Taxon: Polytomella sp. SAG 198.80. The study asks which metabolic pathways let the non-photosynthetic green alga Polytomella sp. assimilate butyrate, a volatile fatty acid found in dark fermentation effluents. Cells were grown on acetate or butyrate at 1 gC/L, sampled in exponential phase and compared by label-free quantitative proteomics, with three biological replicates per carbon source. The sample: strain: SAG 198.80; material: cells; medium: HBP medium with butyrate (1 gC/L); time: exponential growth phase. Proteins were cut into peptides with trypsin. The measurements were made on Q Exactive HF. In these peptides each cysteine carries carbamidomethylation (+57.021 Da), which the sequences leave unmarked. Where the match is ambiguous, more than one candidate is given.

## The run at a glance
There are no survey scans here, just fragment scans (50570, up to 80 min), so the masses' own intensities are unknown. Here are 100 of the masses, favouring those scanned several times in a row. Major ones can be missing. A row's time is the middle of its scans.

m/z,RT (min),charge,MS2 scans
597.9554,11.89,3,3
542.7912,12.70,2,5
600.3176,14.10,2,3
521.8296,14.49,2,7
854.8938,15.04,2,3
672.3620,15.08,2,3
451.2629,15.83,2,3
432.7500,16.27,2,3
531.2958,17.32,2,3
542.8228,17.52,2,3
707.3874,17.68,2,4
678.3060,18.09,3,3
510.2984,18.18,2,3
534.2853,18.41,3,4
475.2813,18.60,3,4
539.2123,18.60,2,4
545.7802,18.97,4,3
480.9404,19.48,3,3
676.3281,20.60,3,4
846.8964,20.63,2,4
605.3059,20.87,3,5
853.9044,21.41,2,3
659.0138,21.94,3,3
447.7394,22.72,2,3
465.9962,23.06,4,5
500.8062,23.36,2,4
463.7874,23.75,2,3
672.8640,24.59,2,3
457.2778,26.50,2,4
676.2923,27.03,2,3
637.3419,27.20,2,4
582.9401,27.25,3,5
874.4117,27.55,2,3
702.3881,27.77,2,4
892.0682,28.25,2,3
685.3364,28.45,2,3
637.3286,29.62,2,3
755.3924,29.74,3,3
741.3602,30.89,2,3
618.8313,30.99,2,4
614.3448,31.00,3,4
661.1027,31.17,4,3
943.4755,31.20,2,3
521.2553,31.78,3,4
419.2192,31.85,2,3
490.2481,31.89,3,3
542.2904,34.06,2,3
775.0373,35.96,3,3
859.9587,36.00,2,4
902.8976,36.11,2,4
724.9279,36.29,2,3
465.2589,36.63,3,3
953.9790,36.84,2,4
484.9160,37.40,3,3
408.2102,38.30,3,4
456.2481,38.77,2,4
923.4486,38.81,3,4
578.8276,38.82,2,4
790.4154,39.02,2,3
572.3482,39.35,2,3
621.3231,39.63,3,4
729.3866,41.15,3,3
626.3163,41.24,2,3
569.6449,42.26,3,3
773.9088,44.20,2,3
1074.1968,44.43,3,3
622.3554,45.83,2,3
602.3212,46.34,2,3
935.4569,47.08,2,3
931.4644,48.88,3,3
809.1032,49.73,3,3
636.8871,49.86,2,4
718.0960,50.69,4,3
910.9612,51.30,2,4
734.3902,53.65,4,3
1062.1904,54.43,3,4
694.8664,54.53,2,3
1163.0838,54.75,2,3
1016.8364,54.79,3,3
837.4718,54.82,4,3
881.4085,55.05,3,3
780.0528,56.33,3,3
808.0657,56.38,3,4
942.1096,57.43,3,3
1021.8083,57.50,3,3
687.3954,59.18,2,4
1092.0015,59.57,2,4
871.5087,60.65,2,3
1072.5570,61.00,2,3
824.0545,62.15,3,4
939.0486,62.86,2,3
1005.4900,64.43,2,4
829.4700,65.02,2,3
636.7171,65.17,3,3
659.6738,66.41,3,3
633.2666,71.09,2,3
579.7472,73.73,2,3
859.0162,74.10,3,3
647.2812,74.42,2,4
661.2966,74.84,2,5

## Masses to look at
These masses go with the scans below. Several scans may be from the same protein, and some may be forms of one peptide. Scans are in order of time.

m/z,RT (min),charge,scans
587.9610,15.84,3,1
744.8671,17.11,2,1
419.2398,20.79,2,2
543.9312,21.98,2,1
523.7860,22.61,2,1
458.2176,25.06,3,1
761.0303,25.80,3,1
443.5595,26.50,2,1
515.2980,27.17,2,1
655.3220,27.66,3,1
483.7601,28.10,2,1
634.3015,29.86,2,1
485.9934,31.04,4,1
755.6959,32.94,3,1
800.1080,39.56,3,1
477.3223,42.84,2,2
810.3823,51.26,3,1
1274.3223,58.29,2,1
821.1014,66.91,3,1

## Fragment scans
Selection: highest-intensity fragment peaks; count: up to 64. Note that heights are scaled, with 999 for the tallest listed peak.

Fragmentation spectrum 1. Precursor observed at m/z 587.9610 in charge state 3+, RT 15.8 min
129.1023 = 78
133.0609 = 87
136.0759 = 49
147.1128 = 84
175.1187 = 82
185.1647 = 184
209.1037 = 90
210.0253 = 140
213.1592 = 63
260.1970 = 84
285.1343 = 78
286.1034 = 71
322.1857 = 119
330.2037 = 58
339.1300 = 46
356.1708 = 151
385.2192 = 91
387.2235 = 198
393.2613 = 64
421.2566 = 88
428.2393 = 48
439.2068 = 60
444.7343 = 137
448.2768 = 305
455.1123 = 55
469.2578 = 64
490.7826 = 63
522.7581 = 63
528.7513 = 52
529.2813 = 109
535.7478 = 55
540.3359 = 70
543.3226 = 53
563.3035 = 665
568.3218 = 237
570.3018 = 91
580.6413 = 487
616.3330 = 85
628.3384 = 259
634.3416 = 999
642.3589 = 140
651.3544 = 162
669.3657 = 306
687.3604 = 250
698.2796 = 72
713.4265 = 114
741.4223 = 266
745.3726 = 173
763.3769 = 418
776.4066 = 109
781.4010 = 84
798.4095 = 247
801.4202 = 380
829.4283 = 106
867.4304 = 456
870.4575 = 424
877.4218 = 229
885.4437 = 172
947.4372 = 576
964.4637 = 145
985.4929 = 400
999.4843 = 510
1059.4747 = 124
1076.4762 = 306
Ranked matches:
- VLAHFTESNEADSTLK (99%)
Peaks accounted for: 129.10: y1-H2O, 147.11: y1, 185.16: a2, 209.10: int AH, 213.16: b2, 260.20: y2, 285.13: int HF, 322.19: int LAH, 356.17: int AHF, 393.26: a4, 421.26: b4, 448.28: y4, 469.26: int LAHF, 563.30: y5, 568.32: b5, 616.33: y6-H2O, 634.34: y6, 651.35: b6-H2O, 669.37: b6, 745.37: y7-H2O, 763.38: y7, 798.41: b7, 867.43: b8-H2O, 877.42: y8, 885.44: b8, 947.44: y9-NH3, 964.46: y9, 999.48: b9, 1076.48: y10-NH3

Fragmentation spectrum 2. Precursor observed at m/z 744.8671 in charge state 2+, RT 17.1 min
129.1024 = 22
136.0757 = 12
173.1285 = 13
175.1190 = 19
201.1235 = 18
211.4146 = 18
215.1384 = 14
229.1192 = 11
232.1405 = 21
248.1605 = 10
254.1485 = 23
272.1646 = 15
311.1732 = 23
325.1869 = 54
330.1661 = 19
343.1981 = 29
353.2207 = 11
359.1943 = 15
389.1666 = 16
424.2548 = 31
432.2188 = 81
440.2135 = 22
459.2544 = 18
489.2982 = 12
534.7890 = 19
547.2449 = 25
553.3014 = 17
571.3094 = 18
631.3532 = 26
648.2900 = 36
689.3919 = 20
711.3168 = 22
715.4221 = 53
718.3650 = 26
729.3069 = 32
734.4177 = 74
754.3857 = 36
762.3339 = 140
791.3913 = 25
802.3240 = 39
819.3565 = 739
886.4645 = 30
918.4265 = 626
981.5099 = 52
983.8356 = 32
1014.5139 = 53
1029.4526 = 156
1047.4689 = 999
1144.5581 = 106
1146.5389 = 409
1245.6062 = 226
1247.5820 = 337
Ranked matches:
- AGITVEVGNTDAEGR (99%)
Peaks accounted for: 173.13: int TV-CO, 175.12: y1, 201.12: int TV, 215.14: int IT, 229.12: int VE, 232.14: y2, 325.19: b4-H2O, 330.17: int TVE, 343.20: b4, 424.25: b5-H2O, 432.22: y4, 547.24: y5, 553.30: b6-H2O, 571.31: b6, 648.29: y6, 762.33: y7, 802.32: y8-NH3, 819.36: y8, 918.43: y9, 1029.45: y10-H2O, 1047.47: y10, 1146.54: y11, 1247.58: y12

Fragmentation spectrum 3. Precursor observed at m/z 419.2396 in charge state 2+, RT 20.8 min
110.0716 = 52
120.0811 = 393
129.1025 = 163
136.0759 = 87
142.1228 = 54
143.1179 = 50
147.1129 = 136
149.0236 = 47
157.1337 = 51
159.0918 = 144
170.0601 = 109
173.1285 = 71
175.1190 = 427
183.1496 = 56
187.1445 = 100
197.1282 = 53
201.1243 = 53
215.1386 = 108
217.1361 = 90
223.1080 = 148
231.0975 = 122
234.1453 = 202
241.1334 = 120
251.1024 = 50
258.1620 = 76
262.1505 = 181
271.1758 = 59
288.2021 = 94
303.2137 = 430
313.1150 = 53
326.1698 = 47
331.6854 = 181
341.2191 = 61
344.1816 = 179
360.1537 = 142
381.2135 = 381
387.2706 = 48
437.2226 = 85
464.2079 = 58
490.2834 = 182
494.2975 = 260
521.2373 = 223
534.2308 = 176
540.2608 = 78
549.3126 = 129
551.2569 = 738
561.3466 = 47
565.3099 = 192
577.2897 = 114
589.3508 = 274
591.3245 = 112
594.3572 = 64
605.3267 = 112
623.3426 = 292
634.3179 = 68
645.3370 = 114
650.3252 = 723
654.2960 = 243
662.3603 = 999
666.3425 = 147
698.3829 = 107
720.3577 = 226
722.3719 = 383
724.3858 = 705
Ranked matches:
- LTELFSK (99%)
Peaks accounted for: 120.08: immonium F, 129.10: y1-H2O, 147.11: y1, 187.14: a2, 197.13: b2-H2O, 215.14: b2, 234.15: y2, 326.17: b3-H2O, 344.18: b3, 381.21: y3, 494.30: y4, 605.33: y5-H2O, 623.34: y5, 724.39: y6

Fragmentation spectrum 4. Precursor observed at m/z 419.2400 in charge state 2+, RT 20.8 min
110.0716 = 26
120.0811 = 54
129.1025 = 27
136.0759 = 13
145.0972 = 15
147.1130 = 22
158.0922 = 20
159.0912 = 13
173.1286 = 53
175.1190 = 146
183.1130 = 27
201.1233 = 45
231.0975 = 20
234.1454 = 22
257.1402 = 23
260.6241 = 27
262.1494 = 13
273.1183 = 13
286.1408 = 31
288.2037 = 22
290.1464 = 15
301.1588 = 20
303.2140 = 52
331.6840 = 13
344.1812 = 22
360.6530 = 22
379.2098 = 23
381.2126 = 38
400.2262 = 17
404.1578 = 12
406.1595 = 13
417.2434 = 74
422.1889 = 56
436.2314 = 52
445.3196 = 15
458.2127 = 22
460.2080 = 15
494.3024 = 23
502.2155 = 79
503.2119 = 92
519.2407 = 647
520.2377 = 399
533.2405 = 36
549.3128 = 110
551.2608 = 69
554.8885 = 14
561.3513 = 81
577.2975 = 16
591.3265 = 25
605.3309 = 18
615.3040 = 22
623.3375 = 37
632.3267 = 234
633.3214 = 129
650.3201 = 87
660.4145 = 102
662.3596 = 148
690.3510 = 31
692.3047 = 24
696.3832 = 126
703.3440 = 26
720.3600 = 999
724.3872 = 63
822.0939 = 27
Same precursor as scan 3 and at about the same time. Shared peaks include that scan's b3, y1, y2, y3, y4, y5 and y6.
Ranked matches:
- LTELFSK (90%)
Peaks accounted for: 120.08: immonium F, 129.10: y1-H2O, 147.11: y1, 234.15: y2, 344.18: b3, 381.21: y3, 494.30: y4, 605.33: y5-H2O, 623.34: y5, 724.39: y6

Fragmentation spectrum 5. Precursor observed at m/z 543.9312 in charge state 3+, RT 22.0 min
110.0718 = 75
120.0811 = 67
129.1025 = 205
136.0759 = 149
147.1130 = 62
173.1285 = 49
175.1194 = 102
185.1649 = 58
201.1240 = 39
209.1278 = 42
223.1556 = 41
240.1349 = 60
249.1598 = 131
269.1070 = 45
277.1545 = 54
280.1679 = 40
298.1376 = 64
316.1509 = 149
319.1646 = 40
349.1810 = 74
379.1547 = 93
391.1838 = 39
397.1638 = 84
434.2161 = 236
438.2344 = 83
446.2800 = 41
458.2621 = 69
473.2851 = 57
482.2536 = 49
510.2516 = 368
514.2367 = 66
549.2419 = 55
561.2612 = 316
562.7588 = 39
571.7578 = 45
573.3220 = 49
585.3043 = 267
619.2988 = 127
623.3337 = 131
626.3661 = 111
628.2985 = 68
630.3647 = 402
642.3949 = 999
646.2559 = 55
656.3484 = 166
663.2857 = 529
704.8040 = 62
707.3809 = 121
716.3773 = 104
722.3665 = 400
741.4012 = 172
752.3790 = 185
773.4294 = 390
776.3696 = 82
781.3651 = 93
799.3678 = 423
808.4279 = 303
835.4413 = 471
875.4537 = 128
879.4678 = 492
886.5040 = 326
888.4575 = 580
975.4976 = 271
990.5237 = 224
Ranked matches:
- EKYDCVIHFAGYK (90%)
Peaks accounted for: 110.07: immonium H, 120.08: immonium F, 129.10: y1-H2O, 136.08: immonium Y, 147.11: y1, 240.13: b2-H2O, 438.23: y4, 514.24: b8-H2O++, 585.30: y5, 722.37: y6, 835.44: y7

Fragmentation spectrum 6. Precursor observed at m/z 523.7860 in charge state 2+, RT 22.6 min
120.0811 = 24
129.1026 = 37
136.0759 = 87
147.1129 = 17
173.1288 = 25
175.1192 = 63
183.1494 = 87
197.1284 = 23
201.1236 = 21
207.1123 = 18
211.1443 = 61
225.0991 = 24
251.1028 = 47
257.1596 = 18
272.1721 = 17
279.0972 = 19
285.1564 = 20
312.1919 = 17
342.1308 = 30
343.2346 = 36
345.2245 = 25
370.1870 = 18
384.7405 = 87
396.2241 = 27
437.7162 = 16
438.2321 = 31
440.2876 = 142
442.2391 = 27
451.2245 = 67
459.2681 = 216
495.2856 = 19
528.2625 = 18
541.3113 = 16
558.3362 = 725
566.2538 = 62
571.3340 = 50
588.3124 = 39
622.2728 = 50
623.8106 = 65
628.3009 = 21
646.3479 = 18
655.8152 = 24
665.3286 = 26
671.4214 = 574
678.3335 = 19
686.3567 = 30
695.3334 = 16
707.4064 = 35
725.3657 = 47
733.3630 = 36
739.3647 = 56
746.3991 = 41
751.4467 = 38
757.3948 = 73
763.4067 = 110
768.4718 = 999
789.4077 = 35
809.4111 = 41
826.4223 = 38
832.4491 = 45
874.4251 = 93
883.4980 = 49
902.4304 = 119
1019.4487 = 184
Ranked matches:
- YDPLVNAVR (99%)
Peaks accounted for: 136.08: immonium Y, 175.12: y1, 183.15: int PL-CO, 211.14: int PL, 251.10: a2, 257.16: y2-NH3, 279.10: b2, 285.16: int VNA, 345.22: y3, 384.74: y7++, 442.24: y4-NH3, 459.27: y4, 541.31: y5-NH3, 558.34: y5, 671.42: y6, 751.45: y7-NH3, 768.47: y7, 883.50: y8

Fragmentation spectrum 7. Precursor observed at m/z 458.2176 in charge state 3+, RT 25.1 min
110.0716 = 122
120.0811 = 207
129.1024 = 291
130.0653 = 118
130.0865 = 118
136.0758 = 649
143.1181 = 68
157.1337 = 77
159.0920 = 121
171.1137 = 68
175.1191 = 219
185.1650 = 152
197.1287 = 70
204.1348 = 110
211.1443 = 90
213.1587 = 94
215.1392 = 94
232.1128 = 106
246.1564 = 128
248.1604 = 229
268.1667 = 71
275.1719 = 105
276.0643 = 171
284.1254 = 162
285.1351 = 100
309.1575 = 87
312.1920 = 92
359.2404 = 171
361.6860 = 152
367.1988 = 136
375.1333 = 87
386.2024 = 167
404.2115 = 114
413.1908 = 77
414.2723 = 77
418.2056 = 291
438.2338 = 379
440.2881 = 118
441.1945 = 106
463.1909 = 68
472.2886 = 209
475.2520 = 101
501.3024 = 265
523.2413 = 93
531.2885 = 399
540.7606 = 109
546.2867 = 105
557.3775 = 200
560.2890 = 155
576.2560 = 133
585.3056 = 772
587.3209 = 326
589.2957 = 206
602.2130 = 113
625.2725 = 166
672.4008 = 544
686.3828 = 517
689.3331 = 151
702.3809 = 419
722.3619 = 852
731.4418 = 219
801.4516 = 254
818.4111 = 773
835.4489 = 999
Against scan 5, the neutral mass is about 257.14 Da lighter. Shared peaks include that scan's y4, y5, y6 and y7.
Ranked matches:
- YDCVIHFAGYK (99%)
Peaks accounted for: 110.07: immonium H, 120.08: immonium F, 129.10: y1-H2O, 130.09: y1-NH3, 136.08: immonium Y, 361.69: y6++, 367.20: y3, 375.13: int DCV, 438.23: y4, 585.31: y5, 722.36: y6, 835.45: y7

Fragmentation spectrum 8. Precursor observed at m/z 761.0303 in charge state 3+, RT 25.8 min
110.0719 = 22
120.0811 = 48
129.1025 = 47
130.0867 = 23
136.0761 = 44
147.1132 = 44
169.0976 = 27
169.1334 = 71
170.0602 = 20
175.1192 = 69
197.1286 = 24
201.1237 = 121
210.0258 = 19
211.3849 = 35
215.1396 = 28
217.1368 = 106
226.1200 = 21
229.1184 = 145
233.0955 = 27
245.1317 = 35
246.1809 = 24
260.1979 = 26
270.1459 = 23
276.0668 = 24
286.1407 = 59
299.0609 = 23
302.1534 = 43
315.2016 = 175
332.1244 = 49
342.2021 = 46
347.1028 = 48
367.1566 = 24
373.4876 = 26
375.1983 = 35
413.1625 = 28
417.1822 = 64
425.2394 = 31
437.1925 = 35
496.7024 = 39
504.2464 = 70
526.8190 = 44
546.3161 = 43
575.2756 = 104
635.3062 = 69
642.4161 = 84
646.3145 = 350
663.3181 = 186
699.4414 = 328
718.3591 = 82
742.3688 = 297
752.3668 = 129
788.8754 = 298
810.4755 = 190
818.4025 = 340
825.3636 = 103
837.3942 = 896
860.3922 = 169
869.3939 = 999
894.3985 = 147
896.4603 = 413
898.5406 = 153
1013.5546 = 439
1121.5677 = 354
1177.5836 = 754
Ranked matches:
- DLITTPAEDM(ox)GPQHLAAEAER (99%)
Peaks accounted for: 110.07: immonium H, 169.10: int PA, 175.12: y1, 197.13: int IT-H2O, 201.12: a2, 215.14: int IT, 226.12: int PQ, 229.12: b2, 270.15: int TPA, 342.20: b3, 375.20: y3, 425.24: b4-H2O, 504.25: y4, 575.28: y5, 646.31: y6, 663.32: y12++, 742.37: y7-NH3, 837.39: y16-CH4SO++, 860.39: y16-H2O++, 869.39: y16++, 896.46: y8, 1121.57: y10

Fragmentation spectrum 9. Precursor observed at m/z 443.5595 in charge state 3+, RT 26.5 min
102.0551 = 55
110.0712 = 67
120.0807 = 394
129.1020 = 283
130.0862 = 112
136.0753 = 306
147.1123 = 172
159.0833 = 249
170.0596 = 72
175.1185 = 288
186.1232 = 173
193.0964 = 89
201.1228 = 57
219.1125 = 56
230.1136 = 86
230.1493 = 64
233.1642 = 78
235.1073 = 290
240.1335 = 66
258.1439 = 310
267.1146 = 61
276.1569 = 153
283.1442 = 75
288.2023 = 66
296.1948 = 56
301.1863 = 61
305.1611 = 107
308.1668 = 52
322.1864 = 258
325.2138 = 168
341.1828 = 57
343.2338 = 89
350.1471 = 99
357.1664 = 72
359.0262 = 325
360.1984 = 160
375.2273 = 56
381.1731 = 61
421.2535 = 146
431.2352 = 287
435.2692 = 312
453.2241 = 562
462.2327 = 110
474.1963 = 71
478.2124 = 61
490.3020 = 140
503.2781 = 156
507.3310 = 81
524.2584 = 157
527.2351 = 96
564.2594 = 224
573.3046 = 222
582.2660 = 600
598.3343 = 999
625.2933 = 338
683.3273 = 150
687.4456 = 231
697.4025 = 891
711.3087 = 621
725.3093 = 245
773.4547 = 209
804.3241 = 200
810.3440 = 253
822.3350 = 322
Ranked matches:
- TKLFQEEMFR (99%)
Peaks accounted for: 102.06: immonium E, 120.08: immonium F, 175.12: y1, 230.15: b2, 305.16: y2-NH3, 322.19: y2, 343.23: b3, 453.22: y3, 490.30: b4, 564.26: y4-H2O, 582.27: y4, 711.31: y5, 822.34: y6-NH3

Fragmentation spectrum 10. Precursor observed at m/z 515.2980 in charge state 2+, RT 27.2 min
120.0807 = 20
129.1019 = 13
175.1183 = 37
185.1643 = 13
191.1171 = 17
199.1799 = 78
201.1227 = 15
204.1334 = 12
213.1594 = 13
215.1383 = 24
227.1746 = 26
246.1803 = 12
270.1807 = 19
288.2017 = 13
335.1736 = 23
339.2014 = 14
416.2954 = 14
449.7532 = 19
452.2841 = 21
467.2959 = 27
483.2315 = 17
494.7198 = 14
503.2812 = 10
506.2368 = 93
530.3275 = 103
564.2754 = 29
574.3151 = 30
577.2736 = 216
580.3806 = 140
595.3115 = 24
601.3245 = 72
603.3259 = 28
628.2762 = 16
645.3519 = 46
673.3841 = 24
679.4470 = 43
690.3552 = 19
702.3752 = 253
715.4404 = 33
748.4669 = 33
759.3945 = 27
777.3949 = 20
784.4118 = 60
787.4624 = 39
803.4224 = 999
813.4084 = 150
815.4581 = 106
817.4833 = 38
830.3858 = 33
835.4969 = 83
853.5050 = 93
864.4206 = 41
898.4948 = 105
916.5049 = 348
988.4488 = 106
Ranked matches:
- ILTGDELLR (99%)
Peaks accounted for: 175.12: y1, 199.18: a2, 215.14: int LT, 227.17: b2, 288.20: y2, 449.75: y8-H2O++, 530.33: y4, 645.35: y5, 702.38: y6, 803.42: y7, 898.49: y8-H2O, 916.50: y8

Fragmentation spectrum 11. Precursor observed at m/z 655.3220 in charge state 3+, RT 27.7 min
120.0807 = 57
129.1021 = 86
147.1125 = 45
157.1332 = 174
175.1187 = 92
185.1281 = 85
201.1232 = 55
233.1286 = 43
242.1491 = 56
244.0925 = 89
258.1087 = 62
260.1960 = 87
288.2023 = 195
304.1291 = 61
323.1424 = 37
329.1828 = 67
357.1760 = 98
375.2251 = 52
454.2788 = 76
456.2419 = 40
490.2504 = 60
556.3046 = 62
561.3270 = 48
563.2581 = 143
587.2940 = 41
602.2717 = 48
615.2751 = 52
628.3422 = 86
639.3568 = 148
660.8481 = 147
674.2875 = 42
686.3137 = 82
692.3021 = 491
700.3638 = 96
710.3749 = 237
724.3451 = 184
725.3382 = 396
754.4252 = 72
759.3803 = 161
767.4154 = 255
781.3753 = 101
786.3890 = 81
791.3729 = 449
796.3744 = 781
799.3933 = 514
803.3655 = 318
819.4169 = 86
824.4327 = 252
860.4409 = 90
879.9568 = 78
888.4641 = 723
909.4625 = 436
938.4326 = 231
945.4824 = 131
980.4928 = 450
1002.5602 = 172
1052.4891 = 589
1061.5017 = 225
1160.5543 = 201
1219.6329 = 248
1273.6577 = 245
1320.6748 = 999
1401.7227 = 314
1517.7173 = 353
Ranked matches:
- LAGDKADQINFVECDIR (99%)
Peaks accounted for: 120.08: immonium F, 157.13: a2, 175.12: y1, 185.13: b2, 242.15: b3, 244.09: int AGD, 288.20: y2, 329.18: a4, 357.18: b4, 556.30: b6, 563.26: y4, 587.29: b11++, 674.29: y5-H2O, 692.30: y5, 781.38: b14++, 791.37: y6, 799.39: b8, 938.43: y7, 1052.49: y8, 1401.72: b13

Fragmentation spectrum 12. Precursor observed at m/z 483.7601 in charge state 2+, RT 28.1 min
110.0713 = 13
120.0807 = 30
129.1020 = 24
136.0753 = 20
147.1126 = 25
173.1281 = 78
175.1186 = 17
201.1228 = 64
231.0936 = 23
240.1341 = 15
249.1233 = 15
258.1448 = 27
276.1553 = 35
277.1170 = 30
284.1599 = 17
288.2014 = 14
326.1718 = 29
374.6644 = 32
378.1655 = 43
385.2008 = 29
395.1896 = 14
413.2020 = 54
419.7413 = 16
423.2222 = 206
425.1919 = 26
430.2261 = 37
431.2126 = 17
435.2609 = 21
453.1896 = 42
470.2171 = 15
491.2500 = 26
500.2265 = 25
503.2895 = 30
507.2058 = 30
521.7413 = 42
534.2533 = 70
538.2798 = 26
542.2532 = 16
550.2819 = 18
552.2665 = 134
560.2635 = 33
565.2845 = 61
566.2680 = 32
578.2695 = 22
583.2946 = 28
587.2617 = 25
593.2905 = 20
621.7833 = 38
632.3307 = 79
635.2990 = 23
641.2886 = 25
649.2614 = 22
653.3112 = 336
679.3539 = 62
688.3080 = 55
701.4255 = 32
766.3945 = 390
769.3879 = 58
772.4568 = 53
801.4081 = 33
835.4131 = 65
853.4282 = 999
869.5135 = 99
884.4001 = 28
Ranked matches:
- ISLTEFEK (99%)
Peaks accounted for: 120.08: immonium F, 129.10: y1-H2O, 147.11: y1, 173.13: a2, 201.12: b2, 249.12: int EF-CO, 258.14: y2-H2O, 276.16: y2, 277.12: int EF, 378.17: int TEF, 423.22: y3, 431.21: int SLTE, 491.25: int LTEF, 507.21: int TEFE, 534.25: y4-H2O, 552.27: y4, 635.30: y5-H2O, 653.31: y5, 766.39: y6, 835.41: y7-H2O, 853.43: y7
Further peaks fit a co-eluting peptide: QFGHIILTTSQGIMDHEEARK, charge 5, m/z 483.05; its peaks: 470.22: b4, 503.29: y4, 583.29: b5, 632.33: y5, 769.39: y6

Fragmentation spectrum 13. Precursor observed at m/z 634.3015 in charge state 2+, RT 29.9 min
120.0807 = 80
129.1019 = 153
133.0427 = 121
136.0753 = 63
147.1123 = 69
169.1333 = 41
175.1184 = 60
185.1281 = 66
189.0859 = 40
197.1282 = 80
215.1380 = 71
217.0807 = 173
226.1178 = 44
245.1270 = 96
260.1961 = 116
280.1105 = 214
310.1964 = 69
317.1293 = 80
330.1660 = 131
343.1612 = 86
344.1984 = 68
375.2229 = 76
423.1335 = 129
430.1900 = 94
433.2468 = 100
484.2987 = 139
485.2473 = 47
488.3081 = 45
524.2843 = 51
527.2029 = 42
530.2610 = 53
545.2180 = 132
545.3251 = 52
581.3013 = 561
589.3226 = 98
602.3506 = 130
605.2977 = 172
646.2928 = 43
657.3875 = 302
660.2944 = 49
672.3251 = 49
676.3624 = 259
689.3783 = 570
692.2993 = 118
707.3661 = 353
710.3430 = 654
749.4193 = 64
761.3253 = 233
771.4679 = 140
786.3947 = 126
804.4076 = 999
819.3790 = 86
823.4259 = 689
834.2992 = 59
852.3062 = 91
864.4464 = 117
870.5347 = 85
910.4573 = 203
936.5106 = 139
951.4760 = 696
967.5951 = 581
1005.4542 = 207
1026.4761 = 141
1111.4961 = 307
Ranked matches:
- GVCFDSGGLDIK (99%)
Peaks accounted for: 120.08: immonium F, 129.10: a2, 133.04: immonium C(cam), 147.11: y1, 260.20: y2, 317.13: b3, 343.16: int GGLD, 375.22: y3, 423.13: int CFD, 488.31: y4, 545.33: y5, 602.35: y6, 689.38: y7, 786.39: y8-H2O, 804.41: y8, 951.48: y9, 1111.50: y10

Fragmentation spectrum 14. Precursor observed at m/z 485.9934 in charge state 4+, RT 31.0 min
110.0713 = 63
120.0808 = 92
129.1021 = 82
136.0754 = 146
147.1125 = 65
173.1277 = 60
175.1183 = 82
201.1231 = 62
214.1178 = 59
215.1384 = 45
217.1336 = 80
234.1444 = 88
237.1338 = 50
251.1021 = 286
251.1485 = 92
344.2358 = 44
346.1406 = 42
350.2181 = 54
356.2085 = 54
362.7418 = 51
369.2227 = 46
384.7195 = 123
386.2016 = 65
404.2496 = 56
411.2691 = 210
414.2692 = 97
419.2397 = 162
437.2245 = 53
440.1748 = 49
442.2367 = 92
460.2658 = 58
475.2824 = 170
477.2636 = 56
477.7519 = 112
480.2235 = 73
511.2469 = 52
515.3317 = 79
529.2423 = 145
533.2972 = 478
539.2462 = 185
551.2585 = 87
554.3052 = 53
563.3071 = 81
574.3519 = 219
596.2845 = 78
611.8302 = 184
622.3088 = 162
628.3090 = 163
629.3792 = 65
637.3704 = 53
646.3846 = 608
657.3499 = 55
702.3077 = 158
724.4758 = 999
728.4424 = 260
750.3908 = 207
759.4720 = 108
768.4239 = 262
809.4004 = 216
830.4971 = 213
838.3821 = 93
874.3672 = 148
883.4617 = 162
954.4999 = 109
Ranked matches:
- DYIHVMDLAN(deam)GHVAAVSK (99%)
Peaks accounted for: 110.07: immonium H, 129.10: y1-H2O, 136.08: immonium Y, 147.11: y1, 234.14: y2, 251.10: a2, 346.14: int VMD, 350.22: int IHV, 356.21: y7++, 384.72: y8++, 404.25: y4, 442.24: y9++, 475.28: y5, 477.75: y10++, 529.24: b4, 574.35: y6, 628.31: b5, 768.42: y8, 874.37: b7, 883.46: y9, 954.50: y10

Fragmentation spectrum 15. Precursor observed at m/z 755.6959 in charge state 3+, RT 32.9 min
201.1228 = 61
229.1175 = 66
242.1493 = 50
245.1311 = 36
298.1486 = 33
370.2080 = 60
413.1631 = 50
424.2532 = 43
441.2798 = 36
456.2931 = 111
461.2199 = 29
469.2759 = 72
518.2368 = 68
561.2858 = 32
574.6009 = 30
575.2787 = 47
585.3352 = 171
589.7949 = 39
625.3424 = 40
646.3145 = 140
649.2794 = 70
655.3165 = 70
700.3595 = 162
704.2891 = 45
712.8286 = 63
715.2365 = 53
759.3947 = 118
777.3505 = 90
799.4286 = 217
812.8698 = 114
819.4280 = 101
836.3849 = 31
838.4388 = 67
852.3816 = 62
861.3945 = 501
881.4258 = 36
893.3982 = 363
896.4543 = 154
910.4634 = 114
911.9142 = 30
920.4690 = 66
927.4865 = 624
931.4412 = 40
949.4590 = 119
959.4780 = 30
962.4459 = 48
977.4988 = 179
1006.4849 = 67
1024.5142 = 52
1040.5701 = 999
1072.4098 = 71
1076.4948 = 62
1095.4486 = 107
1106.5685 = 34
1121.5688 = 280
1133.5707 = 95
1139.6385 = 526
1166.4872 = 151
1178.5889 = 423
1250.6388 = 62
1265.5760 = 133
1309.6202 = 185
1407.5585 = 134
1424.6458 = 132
Compared with scan 8, the neutral mass is about 16.00 Da lighter. Shared peaks include scan 8's b2, y5, y6, y8 and y10. Shifted by that mass, divided by the ion's charge: scan 8's y12++ to 655.32, y16++ to 861.39.
Ranked matches:
- DLITTPAEDMGPQHLAAEAER (98%)
Peaks accounted for: 201.12: a2, 229.12: b2, 413.16: int PAED, 561.29: y10++, 575.28: y5, 589.79: y11++, 646.31: y6, 655.32: y12++, 712.83: y13++, 759.39: y7, 777.35: y14++, 812.87: y15++, 852.38: y16-H2O++, 861.39: y16++, 881.43: b17++, 896.45: y8, 911.91: y17++, 962.45: y18++, 1024.51: y9, 1121.57: y10, 1178.59: y11, 1309.62: y12, 1424.65: y13
Further peaks fit a co-eluting peptide: AGIQVIQVDEPAIR, charge 2, m/z 754.92; its peaks: 242.15: b3, 370.21: b4, 456.29: y4, 469.28: b5, 585.34: y5, 700.36: y6, 799.43: y7, 927.49: y8, 1040.57: y9, 1139.64: y10

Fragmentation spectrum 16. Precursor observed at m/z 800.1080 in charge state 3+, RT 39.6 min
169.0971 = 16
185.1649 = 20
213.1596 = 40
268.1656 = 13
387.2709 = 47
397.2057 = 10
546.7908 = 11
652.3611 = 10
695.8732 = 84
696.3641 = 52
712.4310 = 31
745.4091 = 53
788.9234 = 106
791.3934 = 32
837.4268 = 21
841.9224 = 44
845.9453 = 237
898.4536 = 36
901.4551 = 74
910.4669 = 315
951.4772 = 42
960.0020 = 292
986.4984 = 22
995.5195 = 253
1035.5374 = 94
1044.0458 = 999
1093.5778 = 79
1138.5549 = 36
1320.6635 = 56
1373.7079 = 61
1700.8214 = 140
Ranked matches:
- VLVPAVENSVSANSYRPLDVIR (99%)
Peaks accounted for: 169.10: int PA, 185.16: a2, 213.16: b2, 268.17: int VPA, 387.27: y3, 397.21: int PAVE, 652.36: y11++, 695.87: y12++, 696.36: y19+++, 712.43: y6, 745.41: y13++, 788.92: y14++, 837.43: y15-NH3++, 845.95: y15++, 901.46: y16-H2O++, 910.47: y16++, 960.00: y17++, 995.52: y18++, 1035.54: y19-NH3++, 1044.05: y19++, 1093.58: y20++, 1373.71: y12-NH3

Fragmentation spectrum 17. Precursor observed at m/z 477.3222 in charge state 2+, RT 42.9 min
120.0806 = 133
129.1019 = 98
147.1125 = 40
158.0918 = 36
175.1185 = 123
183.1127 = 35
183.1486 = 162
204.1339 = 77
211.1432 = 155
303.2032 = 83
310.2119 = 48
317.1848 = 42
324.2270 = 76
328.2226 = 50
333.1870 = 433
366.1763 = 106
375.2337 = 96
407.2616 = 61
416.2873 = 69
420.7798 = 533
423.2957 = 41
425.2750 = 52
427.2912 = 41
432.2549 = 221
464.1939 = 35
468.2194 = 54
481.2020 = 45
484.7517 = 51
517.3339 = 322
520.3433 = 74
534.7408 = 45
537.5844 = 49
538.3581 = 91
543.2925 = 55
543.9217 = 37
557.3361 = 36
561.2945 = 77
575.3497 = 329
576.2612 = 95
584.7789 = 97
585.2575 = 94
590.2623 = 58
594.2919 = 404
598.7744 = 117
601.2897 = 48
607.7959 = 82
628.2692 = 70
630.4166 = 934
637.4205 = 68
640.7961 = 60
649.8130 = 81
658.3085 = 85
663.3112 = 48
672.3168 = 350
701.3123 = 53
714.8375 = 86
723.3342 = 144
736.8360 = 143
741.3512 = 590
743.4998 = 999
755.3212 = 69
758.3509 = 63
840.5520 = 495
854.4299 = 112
Ranked matches:
- LPLLTLVGK (99%)
Peaks accounted for: 129.10: y1-H2O, 147.11: y1, 183.15: a2, 204.13: y2, 211.14: b2, 303.20: y3, 310.21: int LLT-H2O, 324.23: b3, 328.22: int LLT, 416.29: y4, 420.78: y8++, 425.28: int PLLT, 427.29: int LTLV, 517.33: y5, 520.34: b5-H2O, 538.36: b5, 630.42: y6, 743.50: y7, 840.55: y8

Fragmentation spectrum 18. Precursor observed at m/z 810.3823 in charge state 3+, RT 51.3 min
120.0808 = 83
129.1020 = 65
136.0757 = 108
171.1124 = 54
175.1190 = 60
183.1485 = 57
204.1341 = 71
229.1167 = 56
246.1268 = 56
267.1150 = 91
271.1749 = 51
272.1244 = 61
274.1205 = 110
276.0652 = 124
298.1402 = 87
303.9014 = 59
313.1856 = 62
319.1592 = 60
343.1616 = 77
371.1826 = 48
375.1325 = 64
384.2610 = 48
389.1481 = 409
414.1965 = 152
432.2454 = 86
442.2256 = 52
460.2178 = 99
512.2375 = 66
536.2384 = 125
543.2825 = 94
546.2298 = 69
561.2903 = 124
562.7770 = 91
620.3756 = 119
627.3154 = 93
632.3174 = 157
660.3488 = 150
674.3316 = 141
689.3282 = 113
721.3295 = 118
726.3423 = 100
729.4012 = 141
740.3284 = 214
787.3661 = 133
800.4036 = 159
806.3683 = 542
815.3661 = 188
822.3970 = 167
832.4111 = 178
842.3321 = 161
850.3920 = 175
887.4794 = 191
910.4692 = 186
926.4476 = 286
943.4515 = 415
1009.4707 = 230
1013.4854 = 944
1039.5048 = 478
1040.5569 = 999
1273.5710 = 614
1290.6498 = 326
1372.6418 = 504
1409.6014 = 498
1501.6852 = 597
Ranked matches:
- LCDVGAAIQEVMESHEVELDGK (99%)
Peaks accounted for: 129.10: y1-H2O, 204.13: y2, 229.12: int EV, 246.13: a2, 272.12: int DVG, 274.12: b2, 276.07: int CD, 313.19: int AIQ, 319.16: y3, 343.16: int DVGA, 375.13: int CDV, 389.15: b3, 432.25: y4, 442.23: int AIQE, 543.28: y5-H2O, 561.29: y5, 660.35: y6, 800.40: b8, 806.37: y14-H2O++, 815.37: y14++, 926.45: y8, 1013.49: y9, 1039.50: b10-H2O, 1273.57: y11, 1372.64: y12, 1501.69: y13

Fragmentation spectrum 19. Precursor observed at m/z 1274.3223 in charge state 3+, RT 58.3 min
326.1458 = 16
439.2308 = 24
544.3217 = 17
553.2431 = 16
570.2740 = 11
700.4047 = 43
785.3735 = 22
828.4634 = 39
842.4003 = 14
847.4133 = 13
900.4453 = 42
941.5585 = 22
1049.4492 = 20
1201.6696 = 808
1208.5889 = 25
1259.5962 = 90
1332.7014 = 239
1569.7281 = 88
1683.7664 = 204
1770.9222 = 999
Ranked matches:
- YFNPIGAHPSGEIGENPVGIPNNLMPYIQGVALGQR via the M+1 peak (90%)
Peaks accounted for: 326.15: int PNN, 439.23: int IPNN, 544.32: y5, 570.27: int PNNLM, 700.40: y7, 785.37: b15++, 828.46: y8, 842.40: b16++, 900.45: b8, 941.56: y9, 1201.67: y11, 1332.70: y12, 1569.73: b15, 1683.77: b16, 1770.92: y16

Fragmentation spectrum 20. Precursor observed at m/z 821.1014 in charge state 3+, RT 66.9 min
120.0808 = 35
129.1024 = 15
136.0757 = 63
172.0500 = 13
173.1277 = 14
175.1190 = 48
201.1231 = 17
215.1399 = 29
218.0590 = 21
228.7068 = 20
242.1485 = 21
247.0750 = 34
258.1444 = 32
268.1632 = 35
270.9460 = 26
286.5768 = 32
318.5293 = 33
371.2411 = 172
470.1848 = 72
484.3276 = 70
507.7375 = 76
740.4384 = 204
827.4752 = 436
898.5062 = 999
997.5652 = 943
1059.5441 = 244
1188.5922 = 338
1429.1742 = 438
Ranked matches:
- MDMGGAATVLALGYLVASQQLPVR (90%)
Peaks accounted for: 136.08: immonium Y, 173.13: int TV-CO, 175.12: y1, 201.12: int TV, 242.15: int QL, 247.08: b2, 258.14: int VAS, 371.24: y3, 484.33: y4, 740.44: y6, 827.48: y7, 898.51: y8, 997.57: y9, 1188.59: b13

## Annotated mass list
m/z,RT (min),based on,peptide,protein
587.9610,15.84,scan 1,VLAHFTESNEADSTLK,Cytosol aminopeptidase domain-containing protein (A0A7S0V3D5)
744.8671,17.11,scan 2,AGITVEVGNTDAEGR,Cytosol aminopeptidase domain-containing protein (A0A7S0V3D5)
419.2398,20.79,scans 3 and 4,LTELFSK,UDP-glucose 4-epimerase (A0A7S0YIF0)
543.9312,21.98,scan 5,EKYDCVIHFAGYK,UDP-glucose 4-epimerase (A0A7S0YIF0)
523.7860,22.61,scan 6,YDPLVNAVR,Methionine aminopeptidase 2 (A0A7S0YJQ9)
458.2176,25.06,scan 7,YDCVIHFAGYK,UDP-glucose 4-epimerase (A0A7S0YIF0)
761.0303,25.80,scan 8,DLITTPAEDM(ox)GPQHLAAEAER,Cytosol aminopeptidase domain-containing protein (A0A7S0V3D5)
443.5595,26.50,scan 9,TKLFQEEMFR,UDP-glucose 4-epimerase (A0A7S0YIF0)
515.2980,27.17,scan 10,ILTGDELLR,Cytosol aminopeptidase domain-containing protein (A0A7S0V3D5)
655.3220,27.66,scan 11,LAGDKADQINFVECDIR,UDP-glucose 4-epimerase (A0A7S0YIF0)
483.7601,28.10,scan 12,ISLTEFEK,Cytosol aminopeptidase domain-containing protein (A0A7S0V3D5)
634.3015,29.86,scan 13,GVCFDSGGLDIK,Cytosol aminopeptidase domain-containing protein (A0A7S0V3D5)
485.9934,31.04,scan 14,DYIHVMDLAN(deam)GHVAAVSK,UDP-glucose 4-epimerase (A0A7S0YIF0)
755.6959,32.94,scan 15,DLITTPAEDMGPQHLAAEAER,Cytosol aminopeptidase domain-containing protein (A0A7S0V3D5)
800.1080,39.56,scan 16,VLVPAVENSVSANSYRPLDVIR,Cytosol aminopeptidase domain-containing protein (A0A7S0V3D5)
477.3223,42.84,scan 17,LPLLTLVGK,Cytosol aminopeptidase domain-containing protein (A0A7S0V3D5)
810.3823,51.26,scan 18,LCDVGAAIQEVMESHEVELDGK,Methionine aminopeptidase 2 (A0A7S0YJQ9)
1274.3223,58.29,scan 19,YFNPIGAHPSGEIGENPVGIPNNLMPYIQGVALGQR via the M+1 peak,UDP-glucose 4-epimerase (A0A7S0YIF0)
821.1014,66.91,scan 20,MDMGGAATVLALGYLVASQQLPVR,Cytosol aminopeptidase domain-containing protein (A0A7S0V3D5)

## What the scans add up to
- Scans 1, 2, 8, 10, 12, 13, 15, 16, 17 and 20: 9 peptides of Cytosol aminopeptidase domain-containing protein (PPAR00522_LOCUS12525, A0A7S0V3D5, Polytomella parva). These scans cover residues 81-96, 119-126, 294-314, 341-349, 394-414, 424-447, 450-471 and 474-488 of its 520 residues.
- Scans 3, 4, 5, 7, 9, 11, 14 and 19: 7 peptides of UDP-glucose 4-epimerase (PPAR00522_LOCUS15270, A0A7S0YIF0, Polytomella parva). These scans cover residues 53-69, 74-93, 160-169, 185-220 and 240-257 of its 359 residues.
- Scans 6 and 18: 2 peptides of Methionine aminopeptidase 2 (PPAR00522_LOCUS16391, A0A7S0YJQ9, Polytomella parva). These scans cover residues 272-280 and 296-317 of its 477 residues.